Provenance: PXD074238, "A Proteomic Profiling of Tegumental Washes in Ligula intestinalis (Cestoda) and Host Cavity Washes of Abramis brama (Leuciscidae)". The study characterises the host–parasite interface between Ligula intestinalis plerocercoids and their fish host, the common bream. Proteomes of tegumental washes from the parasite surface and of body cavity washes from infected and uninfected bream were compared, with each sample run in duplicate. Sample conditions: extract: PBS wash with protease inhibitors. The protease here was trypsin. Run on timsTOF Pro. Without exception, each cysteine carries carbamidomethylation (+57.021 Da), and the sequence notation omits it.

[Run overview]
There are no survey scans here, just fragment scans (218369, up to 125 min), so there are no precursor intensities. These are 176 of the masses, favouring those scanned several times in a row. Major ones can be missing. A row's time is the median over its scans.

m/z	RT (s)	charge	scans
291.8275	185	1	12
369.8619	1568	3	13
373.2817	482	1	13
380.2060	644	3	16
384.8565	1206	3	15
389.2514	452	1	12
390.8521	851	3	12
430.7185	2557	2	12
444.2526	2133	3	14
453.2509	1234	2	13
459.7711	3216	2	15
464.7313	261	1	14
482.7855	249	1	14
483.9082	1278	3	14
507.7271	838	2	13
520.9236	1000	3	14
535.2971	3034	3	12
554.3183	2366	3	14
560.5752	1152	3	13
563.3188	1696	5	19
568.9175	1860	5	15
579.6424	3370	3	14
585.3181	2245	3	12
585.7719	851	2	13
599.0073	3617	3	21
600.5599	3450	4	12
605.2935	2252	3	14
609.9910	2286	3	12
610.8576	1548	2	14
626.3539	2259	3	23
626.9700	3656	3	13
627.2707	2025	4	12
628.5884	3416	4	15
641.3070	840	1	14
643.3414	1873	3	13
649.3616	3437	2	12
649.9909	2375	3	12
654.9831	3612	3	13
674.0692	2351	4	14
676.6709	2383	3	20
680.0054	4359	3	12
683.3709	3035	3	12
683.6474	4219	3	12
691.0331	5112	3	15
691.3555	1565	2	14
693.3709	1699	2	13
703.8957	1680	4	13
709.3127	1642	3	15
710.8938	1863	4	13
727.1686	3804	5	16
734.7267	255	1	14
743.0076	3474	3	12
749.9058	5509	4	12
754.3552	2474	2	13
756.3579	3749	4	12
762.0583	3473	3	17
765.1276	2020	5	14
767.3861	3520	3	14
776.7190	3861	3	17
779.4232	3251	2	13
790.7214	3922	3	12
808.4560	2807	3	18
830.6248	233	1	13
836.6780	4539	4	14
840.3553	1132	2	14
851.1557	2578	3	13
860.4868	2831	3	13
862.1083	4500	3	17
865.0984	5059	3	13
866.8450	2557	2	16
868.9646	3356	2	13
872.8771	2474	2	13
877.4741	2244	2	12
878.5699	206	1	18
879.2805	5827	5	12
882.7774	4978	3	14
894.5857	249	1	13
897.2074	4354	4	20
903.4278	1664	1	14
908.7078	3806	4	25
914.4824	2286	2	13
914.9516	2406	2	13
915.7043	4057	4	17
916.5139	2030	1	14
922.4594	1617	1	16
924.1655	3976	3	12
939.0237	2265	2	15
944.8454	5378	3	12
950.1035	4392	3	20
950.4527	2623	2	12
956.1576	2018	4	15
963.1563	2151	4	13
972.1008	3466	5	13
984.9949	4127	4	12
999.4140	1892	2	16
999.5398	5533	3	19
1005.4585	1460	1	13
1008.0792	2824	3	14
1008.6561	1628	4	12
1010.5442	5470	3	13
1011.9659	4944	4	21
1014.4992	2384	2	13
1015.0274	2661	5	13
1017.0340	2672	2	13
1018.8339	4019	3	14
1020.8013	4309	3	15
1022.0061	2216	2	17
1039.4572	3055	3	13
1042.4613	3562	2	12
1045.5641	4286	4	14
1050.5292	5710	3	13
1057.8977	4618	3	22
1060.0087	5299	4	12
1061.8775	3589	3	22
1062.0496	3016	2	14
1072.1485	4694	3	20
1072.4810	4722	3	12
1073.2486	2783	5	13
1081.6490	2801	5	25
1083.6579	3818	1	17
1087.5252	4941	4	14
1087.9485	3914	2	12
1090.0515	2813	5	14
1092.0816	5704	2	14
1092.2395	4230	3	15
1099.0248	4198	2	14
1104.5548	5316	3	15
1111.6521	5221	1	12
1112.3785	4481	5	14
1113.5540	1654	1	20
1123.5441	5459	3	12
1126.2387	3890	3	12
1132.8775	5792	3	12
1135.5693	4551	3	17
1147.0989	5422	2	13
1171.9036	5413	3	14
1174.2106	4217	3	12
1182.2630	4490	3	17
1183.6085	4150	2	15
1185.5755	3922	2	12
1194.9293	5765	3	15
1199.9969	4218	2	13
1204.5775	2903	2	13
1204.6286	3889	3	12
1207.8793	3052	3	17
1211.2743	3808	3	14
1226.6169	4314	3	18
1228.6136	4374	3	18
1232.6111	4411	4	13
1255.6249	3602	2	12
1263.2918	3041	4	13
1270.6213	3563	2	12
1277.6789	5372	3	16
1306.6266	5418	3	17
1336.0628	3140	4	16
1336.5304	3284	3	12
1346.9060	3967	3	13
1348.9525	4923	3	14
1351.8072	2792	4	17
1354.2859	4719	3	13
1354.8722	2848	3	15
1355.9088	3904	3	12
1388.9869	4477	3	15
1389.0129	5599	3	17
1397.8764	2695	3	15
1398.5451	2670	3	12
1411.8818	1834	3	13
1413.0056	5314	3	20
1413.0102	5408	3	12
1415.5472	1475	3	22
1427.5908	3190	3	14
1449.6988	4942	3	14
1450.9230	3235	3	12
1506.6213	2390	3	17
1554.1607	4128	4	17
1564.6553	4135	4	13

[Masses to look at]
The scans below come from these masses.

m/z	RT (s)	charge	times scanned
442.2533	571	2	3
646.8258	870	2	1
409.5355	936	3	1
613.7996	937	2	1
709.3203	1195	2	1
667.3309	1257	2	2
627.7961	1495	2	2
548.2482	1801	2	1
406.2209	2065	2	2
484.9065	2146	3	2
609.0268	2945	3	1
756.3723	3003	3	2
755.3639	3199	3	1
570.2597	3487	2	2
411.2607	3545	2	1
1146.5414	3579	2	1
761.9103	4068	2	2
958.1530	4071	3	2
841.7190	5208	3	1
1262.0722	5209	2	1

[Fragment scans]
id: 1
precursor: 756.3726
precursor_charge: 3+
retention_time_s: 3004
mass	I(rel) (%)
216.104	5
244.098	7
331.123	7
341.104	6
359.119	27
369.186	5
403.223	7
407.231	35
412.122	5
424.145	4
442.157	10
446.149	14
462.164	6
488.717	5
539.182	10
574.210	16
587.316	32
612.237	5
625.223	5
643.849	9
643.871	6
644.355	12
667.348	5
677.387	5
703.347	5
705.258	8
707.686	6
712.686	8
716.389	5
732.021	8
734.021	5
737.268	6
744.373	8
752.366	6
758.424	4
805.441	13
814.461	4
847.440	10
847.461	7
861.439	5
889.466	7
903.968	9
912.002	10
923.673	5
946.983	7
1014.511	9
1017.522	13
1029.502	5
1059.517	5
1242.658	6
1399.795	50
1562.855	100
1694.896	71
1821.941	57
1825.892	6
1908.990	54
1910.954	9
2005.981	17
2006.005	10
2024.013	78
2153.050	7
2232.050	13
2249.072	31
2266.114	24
Call: GGEDSQMYIIR(me)P(ox)DPLGTPYK - 20% / GGEDSQMYIIR(me)PDP(ox)LGTPYK - 20%
These differ only in where the modification sits.
Fragment assignments under the best match:
y(3) 407.231
y(10)++ 587.316
y(11)++ 643.849
y(12) 1399.795
y(13) 1562.855
y(14)++ 847.461
y(15) 1821.941
y(16) 1908.990
y(17) 2024.013
y(18) 2153.050
b(4) 359.119
b(5) 446.149
b(6) 574.210
b(7) 705.258
y(17)-H2O 2006.005
b(4)-H2O 341.104
a(4) 331.123
int DSQM 462.164
y(11)++ M+1 644.355

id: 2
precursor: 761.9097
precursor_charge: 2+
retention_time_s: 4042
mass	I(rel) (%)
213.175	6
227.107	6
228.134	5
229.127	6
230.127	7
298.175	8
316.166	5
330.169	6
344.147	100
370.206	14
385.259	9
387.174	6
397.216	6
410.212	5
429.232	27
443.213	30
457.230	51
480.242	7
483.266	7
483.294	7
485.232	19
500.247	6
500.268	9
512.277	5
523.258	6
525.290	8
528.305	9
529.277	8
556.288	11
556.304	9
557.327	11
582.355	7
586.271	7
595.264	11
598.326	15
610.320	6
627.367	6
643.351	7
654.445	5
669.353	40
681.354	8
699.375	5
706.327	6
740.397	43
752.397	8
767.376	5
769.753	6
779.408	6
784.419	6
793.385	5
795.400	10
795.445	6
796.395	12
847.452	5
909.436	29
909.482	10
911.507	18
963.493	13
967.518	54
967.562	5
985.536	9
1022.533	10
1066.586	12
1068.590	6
Call: IDDLVGGLAALSELH - 99%
Fragment assignments:
y(4) 485.232
y(5) 598.326
y(6) 669.353
y(7) 740.397
y(10) 967.518
y(11) 1066.586
b(3) 344.147
b(4) 457.230
b(5) 556.304
a(4) 429.232
a(5) 528.305
int GGL 228.134
int LSE 330.169
int DDLV 443.213

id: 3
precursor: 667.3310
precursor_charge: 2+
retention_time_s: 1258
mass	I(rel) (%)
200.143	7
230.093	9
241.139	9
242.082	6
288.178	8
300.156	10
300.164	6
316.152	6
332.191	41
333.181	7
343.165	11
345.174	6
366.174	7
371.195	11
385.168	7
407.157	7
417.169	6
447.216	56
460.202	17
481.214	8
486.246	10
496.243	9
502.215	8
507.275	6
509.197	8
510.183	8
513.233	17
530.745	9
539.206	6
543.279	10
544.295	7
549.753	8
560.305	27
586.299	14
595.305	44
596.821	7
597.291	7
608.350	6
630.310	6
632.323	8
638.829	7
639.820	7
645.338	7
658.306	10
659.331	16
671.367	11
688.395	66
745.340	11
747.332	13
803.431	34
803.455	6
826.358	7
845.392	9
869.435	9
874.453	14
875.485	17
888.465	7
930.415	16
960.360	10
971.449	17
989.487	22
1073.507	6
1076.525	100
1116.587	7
Call: no confident match

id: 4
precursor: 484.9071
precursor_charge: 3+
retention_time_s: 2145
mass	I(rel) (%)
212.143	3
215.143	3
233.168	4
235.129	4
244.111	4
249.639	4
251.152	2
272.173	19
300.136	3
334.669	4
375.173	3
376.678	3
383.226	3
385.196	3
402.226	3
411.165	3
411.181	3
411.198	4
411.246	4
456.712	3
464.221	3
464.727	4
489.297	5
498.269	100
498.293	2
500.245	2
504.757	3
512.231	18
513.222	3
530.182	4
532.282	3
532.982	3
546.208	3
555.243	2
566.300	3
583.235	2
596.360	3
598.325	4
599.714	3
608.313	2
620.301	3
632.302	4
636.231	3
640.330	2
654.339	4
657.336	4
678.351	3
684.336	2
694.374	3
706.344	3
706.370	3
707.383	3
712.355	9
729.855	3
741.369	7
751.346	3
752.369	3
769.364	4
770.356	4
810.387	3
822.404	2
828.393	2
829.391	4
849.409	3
Call: unknown

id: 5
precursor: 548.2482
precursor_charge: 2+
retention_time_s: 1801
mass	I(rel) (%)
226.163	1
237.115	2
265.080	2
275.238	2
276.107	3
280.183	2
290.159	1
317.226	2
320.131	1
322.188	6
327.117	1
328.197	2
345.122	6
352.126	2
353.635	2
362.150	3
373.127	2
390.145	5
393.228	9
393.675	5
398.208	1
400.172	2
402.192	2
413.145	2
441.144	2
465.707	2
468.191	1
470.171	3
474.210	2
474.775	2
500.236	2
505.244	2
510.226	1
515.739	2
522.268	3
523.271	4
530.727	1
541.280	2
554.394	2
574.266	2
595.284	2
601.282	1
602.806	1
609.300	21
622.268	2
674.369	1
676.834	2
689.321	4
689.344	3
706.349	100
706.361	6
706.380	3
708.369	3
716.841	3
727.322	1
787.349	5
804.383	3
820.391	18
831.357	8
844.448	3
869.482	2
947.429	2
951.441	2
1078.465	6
Call: SGMNPSEAFR - 99%
Fragment assignments:
y(2) 322.188
y(3) 393.228
y(4) 522.268
y(5) 609.300
y(6) 706.349
y(7) 820.391
y(8) 951.441
b(3) 276.107
b(4) 390.145
y(4)-NH3 505.244
y(6)-NH3 689.321
y(7)-NH3++ 402.192
b(5)-NH3 470.171
a(4) 362.150

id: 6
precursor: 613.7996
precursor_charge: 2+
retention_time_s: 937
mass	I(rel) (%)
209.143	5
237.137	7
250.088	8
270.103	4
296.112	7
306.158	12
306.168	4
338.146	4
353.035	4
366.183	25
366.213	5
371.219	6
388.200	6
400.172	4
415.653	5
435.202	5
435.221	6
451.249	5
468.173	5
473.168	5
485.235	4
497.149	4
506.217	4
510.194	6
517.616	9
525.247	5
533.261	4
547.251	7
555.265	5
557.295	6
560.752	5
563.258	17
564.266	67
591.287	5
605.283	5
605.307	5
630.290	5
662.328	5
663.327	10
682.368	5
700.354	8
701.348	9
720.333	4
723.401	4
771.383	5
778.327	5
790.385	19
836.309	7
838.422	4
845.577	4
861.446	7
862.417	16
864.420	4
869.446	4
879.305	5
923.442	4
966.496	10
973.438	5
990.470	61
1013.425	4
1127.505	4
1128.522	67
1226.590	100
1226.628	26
Call: VHEAQVQEMR - 99%
Fragment assignments:
y(2) 306.158
y(3) 435.202
y(4) 563.258
y(5) 662.328
y(6) 790.385
y(8) 990.470
y(9) 1127.505
y(9)++ 564.266
b(2) 237.137
b(3) 366.183
y(8)-NH3 973.438
y(9)-H2O++ 555.265
a(2) 209.143
precursor-NH3++ 605.283
precursor 1226.590
int HEA 338.146
int QVQE 485.235

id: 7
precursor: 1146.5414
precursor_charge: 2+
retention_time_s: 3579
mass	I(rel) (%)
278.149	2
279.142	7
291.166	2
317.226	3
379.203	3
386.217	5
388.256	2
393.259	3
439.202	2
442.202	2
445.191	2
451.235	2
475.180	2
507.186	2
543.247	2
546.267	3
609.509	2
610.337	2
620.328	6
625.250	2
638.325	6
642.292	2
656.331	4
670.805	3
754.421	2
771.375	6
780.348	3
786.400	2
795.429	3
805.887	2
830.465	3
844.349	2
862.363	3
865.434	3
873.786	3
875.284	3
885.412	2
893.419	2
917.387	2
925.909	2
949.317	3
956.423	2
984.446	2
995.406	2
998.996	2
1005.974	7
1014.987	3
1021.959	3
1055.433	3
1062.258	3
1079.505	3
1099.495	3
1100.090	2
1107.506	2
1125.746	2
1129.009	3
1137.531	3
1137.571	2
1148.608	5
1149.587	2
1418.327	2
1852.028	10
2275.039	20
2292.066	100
Call: (fo)-HLYTLDGGDTINALCFSPNR - 35%
Fragment assignments:
y(3) 386.217
y(6) 780.348
y(7) 893.419
b(2) 279.142
b(3) 442.202
b(4) 543.247
b(5) 656.331
b(6) 771.375
b(8) 885.412
b(5)-H2O 638.325
precursor-H2O++ 1137.531

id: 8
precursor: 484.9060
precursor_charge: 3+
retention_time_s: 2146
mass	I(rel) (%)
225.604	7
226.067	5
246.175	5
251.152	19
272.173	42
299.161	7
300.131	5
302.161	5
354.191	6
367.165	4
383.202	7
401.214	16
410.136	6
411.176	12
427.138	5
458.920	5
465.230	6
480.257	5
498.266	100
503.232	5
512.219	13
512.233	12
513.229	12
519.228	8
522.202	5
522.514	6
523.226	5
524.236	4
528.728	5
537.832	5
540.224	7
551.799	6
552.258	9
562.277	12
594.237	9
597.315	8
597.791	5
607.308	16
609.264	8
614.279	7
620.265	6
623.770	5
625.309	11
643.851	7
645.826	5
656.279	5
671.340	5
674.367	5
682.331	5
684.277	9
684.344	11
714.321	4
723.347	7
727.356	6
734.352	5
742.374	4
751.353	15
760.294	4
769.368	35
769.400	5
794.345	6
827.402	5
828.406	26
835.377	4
Call: no reliable match

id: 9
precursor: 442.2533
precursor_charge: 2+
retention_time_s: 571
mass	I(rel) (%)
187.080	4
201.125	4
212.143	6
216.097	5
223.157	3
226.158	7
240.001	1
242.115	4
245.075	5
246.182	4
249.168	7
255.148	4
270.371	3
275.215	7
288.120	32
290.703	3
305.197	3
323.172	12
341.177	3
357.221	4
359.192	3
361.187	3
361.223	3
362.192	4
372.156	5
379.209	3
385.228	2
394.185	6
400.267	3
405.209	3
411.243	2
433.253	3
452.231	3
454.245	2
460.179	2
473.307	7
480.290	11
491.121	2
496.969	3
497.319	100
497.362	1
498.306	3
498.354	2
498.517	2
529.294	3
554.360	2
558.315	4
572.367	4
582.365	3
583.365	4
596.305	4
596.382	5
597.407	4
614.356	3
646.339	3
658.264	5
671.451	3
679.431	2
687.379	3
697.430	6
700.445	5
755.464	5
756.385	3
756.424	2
Call: EGTVPKPR - 85%
Fragment assignments:
y(3) 400.267
y(4) 497.319
y(4)++ 249.168
y(5) 596.382
y(6) 697.430
b(3) 288.120
y(2)-NH3 255.148
y(4)-NH3 480.290
y(6)-H2O 679.431
precursor-H2O++ 433.253
int TV 201.125

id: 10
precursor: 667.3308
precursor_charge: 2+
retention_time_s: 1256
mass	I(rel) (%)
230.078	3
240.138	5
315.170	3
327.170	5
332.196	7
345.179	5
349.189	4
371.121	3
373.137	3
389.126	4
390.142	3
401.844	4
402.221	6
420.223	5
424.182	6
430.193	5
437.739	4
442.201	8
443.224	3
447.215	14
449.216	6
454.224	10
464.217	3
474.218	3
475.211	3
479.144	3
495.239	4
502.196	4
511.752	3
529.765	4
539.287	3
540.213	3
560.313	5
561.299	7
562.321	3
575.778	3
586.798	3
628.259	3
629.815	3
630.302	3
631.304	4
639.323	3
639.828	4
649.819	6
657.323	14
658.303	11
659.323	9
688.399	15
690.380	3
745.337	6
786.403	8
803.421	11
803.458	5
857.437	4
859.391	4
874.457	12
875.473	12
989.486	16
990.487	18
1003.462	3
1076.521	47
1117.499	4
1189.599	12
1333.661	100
Call: no reliable match

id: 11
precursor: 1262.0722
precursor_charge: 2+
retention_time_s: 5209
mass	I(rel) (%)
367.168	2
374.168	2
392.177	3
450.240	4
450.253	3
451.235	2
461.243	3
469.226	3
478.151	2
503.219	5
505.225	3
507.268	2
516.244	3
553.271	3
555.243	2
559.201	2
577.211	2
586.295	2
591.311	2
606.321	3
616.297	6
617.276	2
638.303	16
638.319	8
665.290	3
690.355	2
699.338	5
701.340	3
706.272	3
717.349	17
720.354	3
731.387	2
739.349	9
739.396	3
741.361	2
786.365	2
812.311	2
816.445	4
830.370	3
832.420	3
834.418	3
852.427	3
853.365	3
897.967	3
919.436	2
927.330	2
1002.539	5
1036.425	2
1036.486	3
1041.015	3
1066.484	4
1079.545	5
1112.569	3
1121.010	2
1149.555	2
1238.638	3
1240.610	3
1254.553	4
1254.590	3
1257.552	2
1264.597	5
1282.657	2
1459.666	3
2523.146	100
Call: FPEELTMAFMSCNLITGMFQR - 99%
Fragment assignments:
y(3) 450.240
y(5) 638.303
y(6) 739.349
y(7) 852.427
y(9) 1079.545
b(3) 374.168
b(4) 503.219
b(5) 616.297
b(6) 717.349
b(8) 919.436
b(9) 1066.484
y(7)-H2O 834.418
b(6)-H2O 699.338
b(7)-H2O 830.370
precursor 2523.146
int PEEL 469.226

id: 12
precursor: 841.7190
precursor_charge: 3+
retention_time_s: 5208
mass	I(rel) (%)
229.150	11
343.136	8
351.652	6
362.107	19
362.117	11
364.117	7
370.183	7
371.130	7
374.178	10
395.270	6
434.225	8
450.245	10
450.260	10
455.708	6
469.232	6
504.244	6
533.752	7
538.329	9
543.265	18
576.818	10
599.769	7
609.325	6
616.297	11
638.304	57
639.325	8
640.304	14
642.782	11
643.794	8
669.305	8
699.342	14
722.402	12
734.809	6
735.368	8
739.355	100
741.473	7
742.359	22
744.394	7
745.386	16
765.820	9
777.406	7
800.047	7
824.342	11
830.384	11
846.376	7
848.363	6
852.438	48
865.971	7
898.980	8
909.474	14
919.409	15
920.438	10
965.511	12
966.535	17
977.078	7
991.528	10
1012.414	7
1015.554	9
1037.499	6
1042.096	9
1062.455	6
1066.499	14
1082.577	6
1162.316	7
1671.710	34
The same neutral mass as scan 11, at another charge and at about the same time. The peaks in common include that scan's b(3), b(5), b(9), y(3), y(5), y(6) and y(7).
Call: FPEELTMAFMSCNLITGMFQR - 90%
Fragment assignments:
y(3) 450.245
y(5) 638.304
y(6) 739.355
y(6)++ 370.183
y(7) 852.438
y(8) 965.511
b(3) 374.178
b(5) 616.297
b(8) 919.409
b(9) 1066.499
b(14) 1671.710
b(6)-H2O 699.342
b(7)-H2O 830.384
int PEEL 469.232

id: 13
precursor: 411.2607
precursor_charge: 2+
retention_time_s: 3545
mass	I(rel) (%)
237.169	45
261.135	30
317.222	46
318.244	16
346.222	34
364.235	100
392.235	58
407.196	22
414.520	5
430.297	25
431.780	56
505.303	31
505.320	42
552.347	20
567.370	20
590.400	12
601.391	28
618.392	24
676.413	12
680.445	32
Call: (fo)-ILHLLGK - 80%
Fragment assignments:
y(3) 317.222
y(4) 430.297
y(5) 567.370
y(6) 680.445
b(3) 392.235
b(4) 505.320
b(5) 618.392
a(3) 364.235

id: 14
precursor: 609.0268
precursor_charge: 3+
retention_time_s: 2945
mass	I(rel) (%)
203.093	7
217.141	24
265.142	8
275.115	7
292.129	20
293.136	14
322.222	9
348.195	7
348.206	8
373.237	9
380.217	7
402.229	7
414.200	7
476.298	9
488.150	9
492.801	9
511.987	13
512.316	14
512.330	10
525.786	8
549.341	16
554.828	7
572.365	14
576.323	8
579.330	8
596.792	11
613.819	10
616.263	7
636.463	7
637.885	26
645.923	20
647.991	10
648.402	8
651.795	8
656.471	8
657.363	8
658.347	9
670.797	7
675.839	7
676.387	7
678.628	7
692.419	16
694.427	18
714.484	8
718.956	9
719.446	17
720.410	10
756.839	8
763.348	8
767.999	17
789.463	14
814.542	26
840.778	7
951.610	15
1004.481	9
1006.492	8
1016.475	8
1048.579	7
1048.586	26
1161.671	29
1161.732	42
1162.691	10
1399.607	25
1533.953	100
Call: YQPFKPLHTGGIIILK - 90%
Fragment assignments:
y(6) 656.471
y(8) 814.542
y(9) 951.610
y(9)++ 476.298
y(11) 1161.732
y(13)++ 718.956
y(14) 1533.953
y(14)+++ 511.987
b(2) 292.129
b(11)++ 613.819
y(11)-H2O++ 572.365
int PLH 348.206

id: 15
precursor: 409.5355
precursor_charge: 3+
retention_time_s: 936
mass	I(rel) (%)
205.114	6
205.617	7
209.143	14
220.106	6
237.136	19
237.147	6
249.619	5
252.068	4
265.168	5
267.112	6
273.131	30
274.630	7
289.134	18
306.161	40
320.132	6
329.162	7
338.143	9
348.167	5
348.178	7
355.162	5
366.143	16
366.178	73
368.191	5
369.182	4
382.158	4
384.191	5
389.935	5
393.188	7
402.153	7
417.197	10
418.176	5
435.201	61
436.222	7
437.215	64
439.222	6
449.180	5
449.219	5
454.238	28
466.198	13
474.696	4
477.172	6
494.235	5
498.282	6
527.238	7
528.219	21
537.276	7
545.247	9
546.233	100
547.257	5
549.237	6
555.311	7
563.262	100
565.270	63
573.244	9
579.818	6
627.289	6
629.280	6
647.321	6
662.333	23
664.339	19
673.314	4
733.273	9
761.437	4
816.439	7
The same neutral mass as scan 6, in a different charge state and at about the same time. The peaks in common include that scan's b(2), b(3), y(2), y(3), y(4) and y(5).
Call: VHEAQVQEMR - 99%
Fragment assignments:
y(2) 306.161
y(3) 435.201
y(4) 563.262
y(5) 662.333
b(2) 237.136
b(3) 366.178
b(4) 437.215
b(5) 565.270
b(6) 664.339
y(2)-NH3 289.134
y(3)-H2O 417.197
y(3)-NH3 418.176
y(4)-H2O 545.247
y(4)-NH3 546.233
y(4)-H2O++ 273.131
b(3)-H2O 348.167
b(5)-H2O 547.257
b(5)-NH3++ 274.630
b(6)-NH3 647.321
a(2) 209.143
a(5) 537.276

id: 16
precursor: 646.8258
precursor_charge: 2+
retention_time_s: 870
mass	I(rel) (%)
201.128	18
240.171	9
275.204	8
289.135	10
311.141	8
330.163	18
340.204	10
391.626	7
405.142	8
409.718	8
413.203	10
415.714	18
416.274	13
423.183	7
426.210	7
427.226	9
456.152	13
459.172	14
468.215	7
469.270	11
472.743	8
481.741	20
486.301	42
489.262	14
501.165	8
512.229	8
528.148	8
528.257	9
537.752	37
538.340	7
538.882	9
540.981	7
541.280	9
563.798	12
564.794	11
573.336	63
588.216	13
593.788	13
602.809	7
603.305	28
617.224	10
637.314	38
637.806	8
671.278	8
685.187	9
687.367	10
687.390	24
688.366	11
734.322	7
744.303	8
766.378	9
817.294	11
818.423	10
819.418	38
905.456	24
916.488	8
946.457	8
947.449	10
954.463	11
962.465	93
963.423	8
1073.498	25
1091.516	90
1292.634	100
Call: unidentified

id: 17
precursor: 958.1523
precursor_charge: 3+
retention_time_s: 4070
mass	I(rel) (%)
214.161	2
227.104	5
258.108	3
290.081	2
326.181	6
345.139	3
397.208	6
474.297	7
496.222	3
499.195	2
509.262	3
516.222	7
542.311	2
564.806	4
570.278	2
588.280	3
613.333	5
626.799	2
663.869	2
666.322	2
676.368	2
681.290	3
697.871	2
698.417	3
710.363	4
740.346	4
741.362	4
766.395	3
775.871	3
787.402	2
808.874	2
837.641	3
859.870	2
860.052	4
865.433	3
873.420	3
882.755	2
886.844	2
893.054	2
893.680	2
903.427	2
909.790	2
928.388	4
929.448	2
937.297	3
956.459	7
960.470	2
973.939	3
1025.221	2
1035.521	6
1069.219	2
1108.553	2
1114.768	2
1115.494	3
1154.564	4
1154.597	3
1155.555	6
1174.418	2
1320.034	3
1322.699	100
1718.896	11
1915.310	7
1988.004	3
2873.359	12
Call: AMGQQPGEELLPEVAPPPLMTPDVEVK - 90%
Fragment assignments:
y(4) 474.297
y(10)++ 564.806
y(11)++ 613.333
y(12) 1322.699
y(16) 1718.896
b(5) 516.222
b(9) 928.388
b(11) 1154.564
b(5)-NH3 499.195
int PE 227.104
int PEVA 397.208

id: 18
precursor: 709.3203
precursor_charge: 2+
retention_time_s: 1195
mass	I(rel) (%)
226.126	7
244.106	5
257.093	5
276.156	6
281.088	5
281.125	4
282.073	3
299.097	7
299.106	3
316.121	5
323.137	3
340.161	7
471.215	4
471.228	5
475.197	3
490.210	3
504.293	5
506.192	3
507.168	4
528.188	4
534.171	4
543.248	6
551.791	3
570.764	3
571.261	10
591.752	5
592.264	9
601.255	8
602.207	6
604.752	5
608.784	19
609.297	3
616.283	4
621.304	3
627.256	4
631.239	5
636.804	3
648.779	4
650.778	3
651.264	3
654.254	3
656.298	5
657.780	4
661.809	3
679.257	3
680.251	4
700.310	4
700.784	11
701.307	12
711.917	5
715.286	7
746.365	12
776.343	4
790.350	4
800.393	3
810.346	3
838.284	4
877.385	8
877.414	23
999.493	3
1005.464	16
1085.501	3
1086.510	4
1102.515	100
Call: none found

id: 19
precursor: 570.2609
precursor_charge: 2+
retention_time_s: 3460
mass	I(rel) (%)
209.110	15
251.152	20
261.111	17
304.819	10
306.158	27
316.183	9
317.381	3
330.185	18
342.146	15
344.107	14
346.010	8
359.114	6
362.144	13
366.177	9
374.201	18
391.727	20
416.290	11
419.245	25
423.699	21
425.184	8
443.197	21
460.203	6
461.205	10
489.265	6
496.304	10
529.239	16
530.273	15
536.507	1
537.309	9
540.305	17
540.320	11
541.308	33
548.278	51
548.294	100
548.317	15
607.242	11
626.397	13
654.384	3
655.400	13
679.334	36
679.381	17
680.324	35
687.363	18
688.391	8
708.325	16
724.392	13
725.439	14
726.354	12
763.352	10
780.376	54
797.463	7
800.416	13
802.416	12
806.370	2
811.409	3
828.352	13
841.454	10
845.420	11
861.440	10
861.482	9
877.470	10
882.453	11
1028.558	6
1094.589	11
Call: (pyro)-QFTTMELMR - 99%
Fragment assignments:
y(2) 306.158
y(3) 419.245
y(4) 548.294
y(5) 679.334
y(6) 780.376
b(4) 461.205
y(4)-H2O 530.273
y(6)-NH3 763.352
b(3)-H2O 342.146
b(4)-H2O 443.197

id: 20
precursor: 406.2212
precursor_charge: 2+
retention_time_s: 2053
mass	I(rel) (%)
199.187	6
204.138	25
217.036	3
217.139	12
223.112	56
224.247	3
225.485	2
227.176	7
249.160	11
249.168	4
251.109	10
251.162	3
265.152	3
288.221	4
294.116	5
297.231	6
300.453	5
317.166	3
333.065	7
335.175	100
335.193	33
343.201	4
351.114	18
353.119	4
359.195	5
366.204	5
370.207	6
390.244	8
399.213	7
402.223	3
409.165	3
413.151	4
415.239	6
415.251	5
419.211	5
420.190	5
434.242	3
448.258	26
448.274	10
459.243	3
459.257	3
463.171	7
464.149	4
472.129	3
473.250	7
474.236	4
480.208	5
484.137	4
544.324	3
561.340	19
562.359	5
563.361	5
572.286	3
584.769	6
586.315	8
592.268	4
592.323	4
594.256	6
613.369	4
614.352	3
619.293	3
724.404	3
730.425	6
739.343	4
Call: SYLIMGK - 95%
Fragment assignments:
y(2) 204.138
y(3) 335.175
y(4) 448.258
y(5) 561.340
y(6) 724.404
y(3)-H2O 317.166
y(5)-NH3 544.324
b(4)-H2O 459.257
a(2) 223.112
int LI 227.176
int LIMG 415.239

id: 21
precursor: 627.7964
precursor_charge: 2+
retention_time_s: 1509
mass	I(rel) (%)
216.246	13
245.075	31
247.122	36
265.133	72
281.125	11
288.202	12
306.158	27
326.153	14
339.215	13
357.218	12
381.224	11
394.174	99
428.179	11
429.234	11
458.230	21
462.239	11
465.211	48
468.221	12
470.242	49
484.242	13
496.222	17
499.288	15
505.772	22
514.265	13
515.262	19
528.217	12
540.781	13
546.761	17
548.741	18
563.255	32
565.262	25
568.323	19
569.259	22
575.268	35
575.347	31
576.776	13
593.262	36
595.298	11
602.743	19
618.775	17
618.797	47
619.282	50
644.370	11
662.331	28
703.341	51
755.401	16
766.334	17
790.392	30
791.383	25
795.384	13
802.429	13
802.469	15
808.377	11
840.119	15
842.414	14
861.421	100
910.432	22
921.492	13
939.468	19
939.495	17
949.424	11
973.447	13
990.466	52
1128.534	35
Compared with scan 15, this peptide measures about 27.99 Da heavier. Shared peaks include that scan's y(2), y(4) and y(5). Moved by the same mass: that scan's b(2) to 265.133, b(3) to 394.174, b(4) to 465.211, b(5) to 593.262.
Call: (fo)-VHEAQVQEMR - 85%
Fragment assignments:
y(2) 306.158
y(4) 563.255
y(5) 662.331
y(6) 790.392
y(7) 861.421
y(8) 990.466
b(2) 265.133
b(3) 394.174
b(4) 465.211
b(5) 593.262
b(8) 949.424
y(8)-NH3 973.447
b(2)-H2O 247.122
b(5)-H2O 575.268
precursor-H2O++ 618.797
precursor-NH3++ 619.282

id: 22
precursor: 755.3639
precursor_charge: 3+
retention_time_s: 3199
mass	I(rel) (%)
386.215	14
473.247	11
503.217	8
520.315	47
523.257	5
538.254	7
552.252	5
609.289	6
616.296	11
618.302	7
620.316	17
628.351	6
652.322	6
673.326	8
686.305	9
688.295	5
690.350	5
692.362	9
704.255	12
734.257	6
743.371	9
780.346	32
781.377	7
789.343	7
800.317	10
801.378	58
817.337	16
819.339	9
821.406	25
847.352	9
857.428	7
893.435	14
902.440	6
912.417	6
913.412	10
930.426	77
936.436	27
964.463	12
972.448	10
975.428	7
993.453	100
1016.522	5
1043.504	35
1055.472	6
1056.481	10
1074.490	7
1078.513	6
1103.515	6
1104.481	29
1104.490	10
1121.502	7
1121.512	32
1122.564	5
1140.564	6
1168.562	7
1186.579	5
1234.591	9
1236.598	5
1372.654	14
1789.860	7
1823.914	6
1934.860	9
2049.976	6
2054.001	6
Call: HLYTLDGGDTINALCFSPNR - 99%
Fragment assignments:
y(3) 386.215
y(4) 473.247
y(5) 620.316
y(6) 780.346
y(7) 893.435
y(8) 964.463
y(9) 1078.513
b(5) 628.351
b(6) 743.371
b(8) 857.428
b(9) 972.448
b(11) 1186.579
b(10)-H2O 1055.472
b(11)-H2O 1168.562

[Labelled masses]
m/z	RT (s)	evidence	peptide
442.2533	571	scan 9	EGTVPKPR
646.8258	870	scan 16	not assigned
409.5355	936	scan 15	VHEAQVQEMR
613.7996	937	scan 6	VHEAQVQEMR
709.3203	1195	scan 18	not assigned
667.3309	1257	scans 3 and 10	not assigned
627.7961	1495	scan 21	(fo)-VHEAQVQEMR
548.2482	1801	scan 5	SGMNPSEAFR
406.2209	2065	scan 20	SYLIMGK
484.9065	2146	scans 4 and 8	not assigned
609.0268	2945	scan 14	YQPFKPLHTGGIIILK
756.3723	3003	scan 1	GGEDSQMYIIR(me)P(ox)DPLGTPYK (only a guess)
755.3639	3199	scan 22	HLYTLDGGDTINALCFSPNR
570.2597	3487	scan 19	(pyro)-QFTTMELMR
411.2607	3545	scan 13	(fo)-ILHLLGK (uncertain)
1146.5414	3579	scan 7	(fo)-HLYTLDGGDTINALCFSPNR (only a guess)
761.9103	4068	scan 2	IDDLVGGLAALSELH
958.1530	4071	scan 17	AMGQQPGEELLPEVAPPPLMTPDVEVK
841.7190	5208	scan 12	FPEELTMAFMSCNLITGMFQR
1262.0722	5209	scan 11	FPEELTMAFMSCNLITGMFQR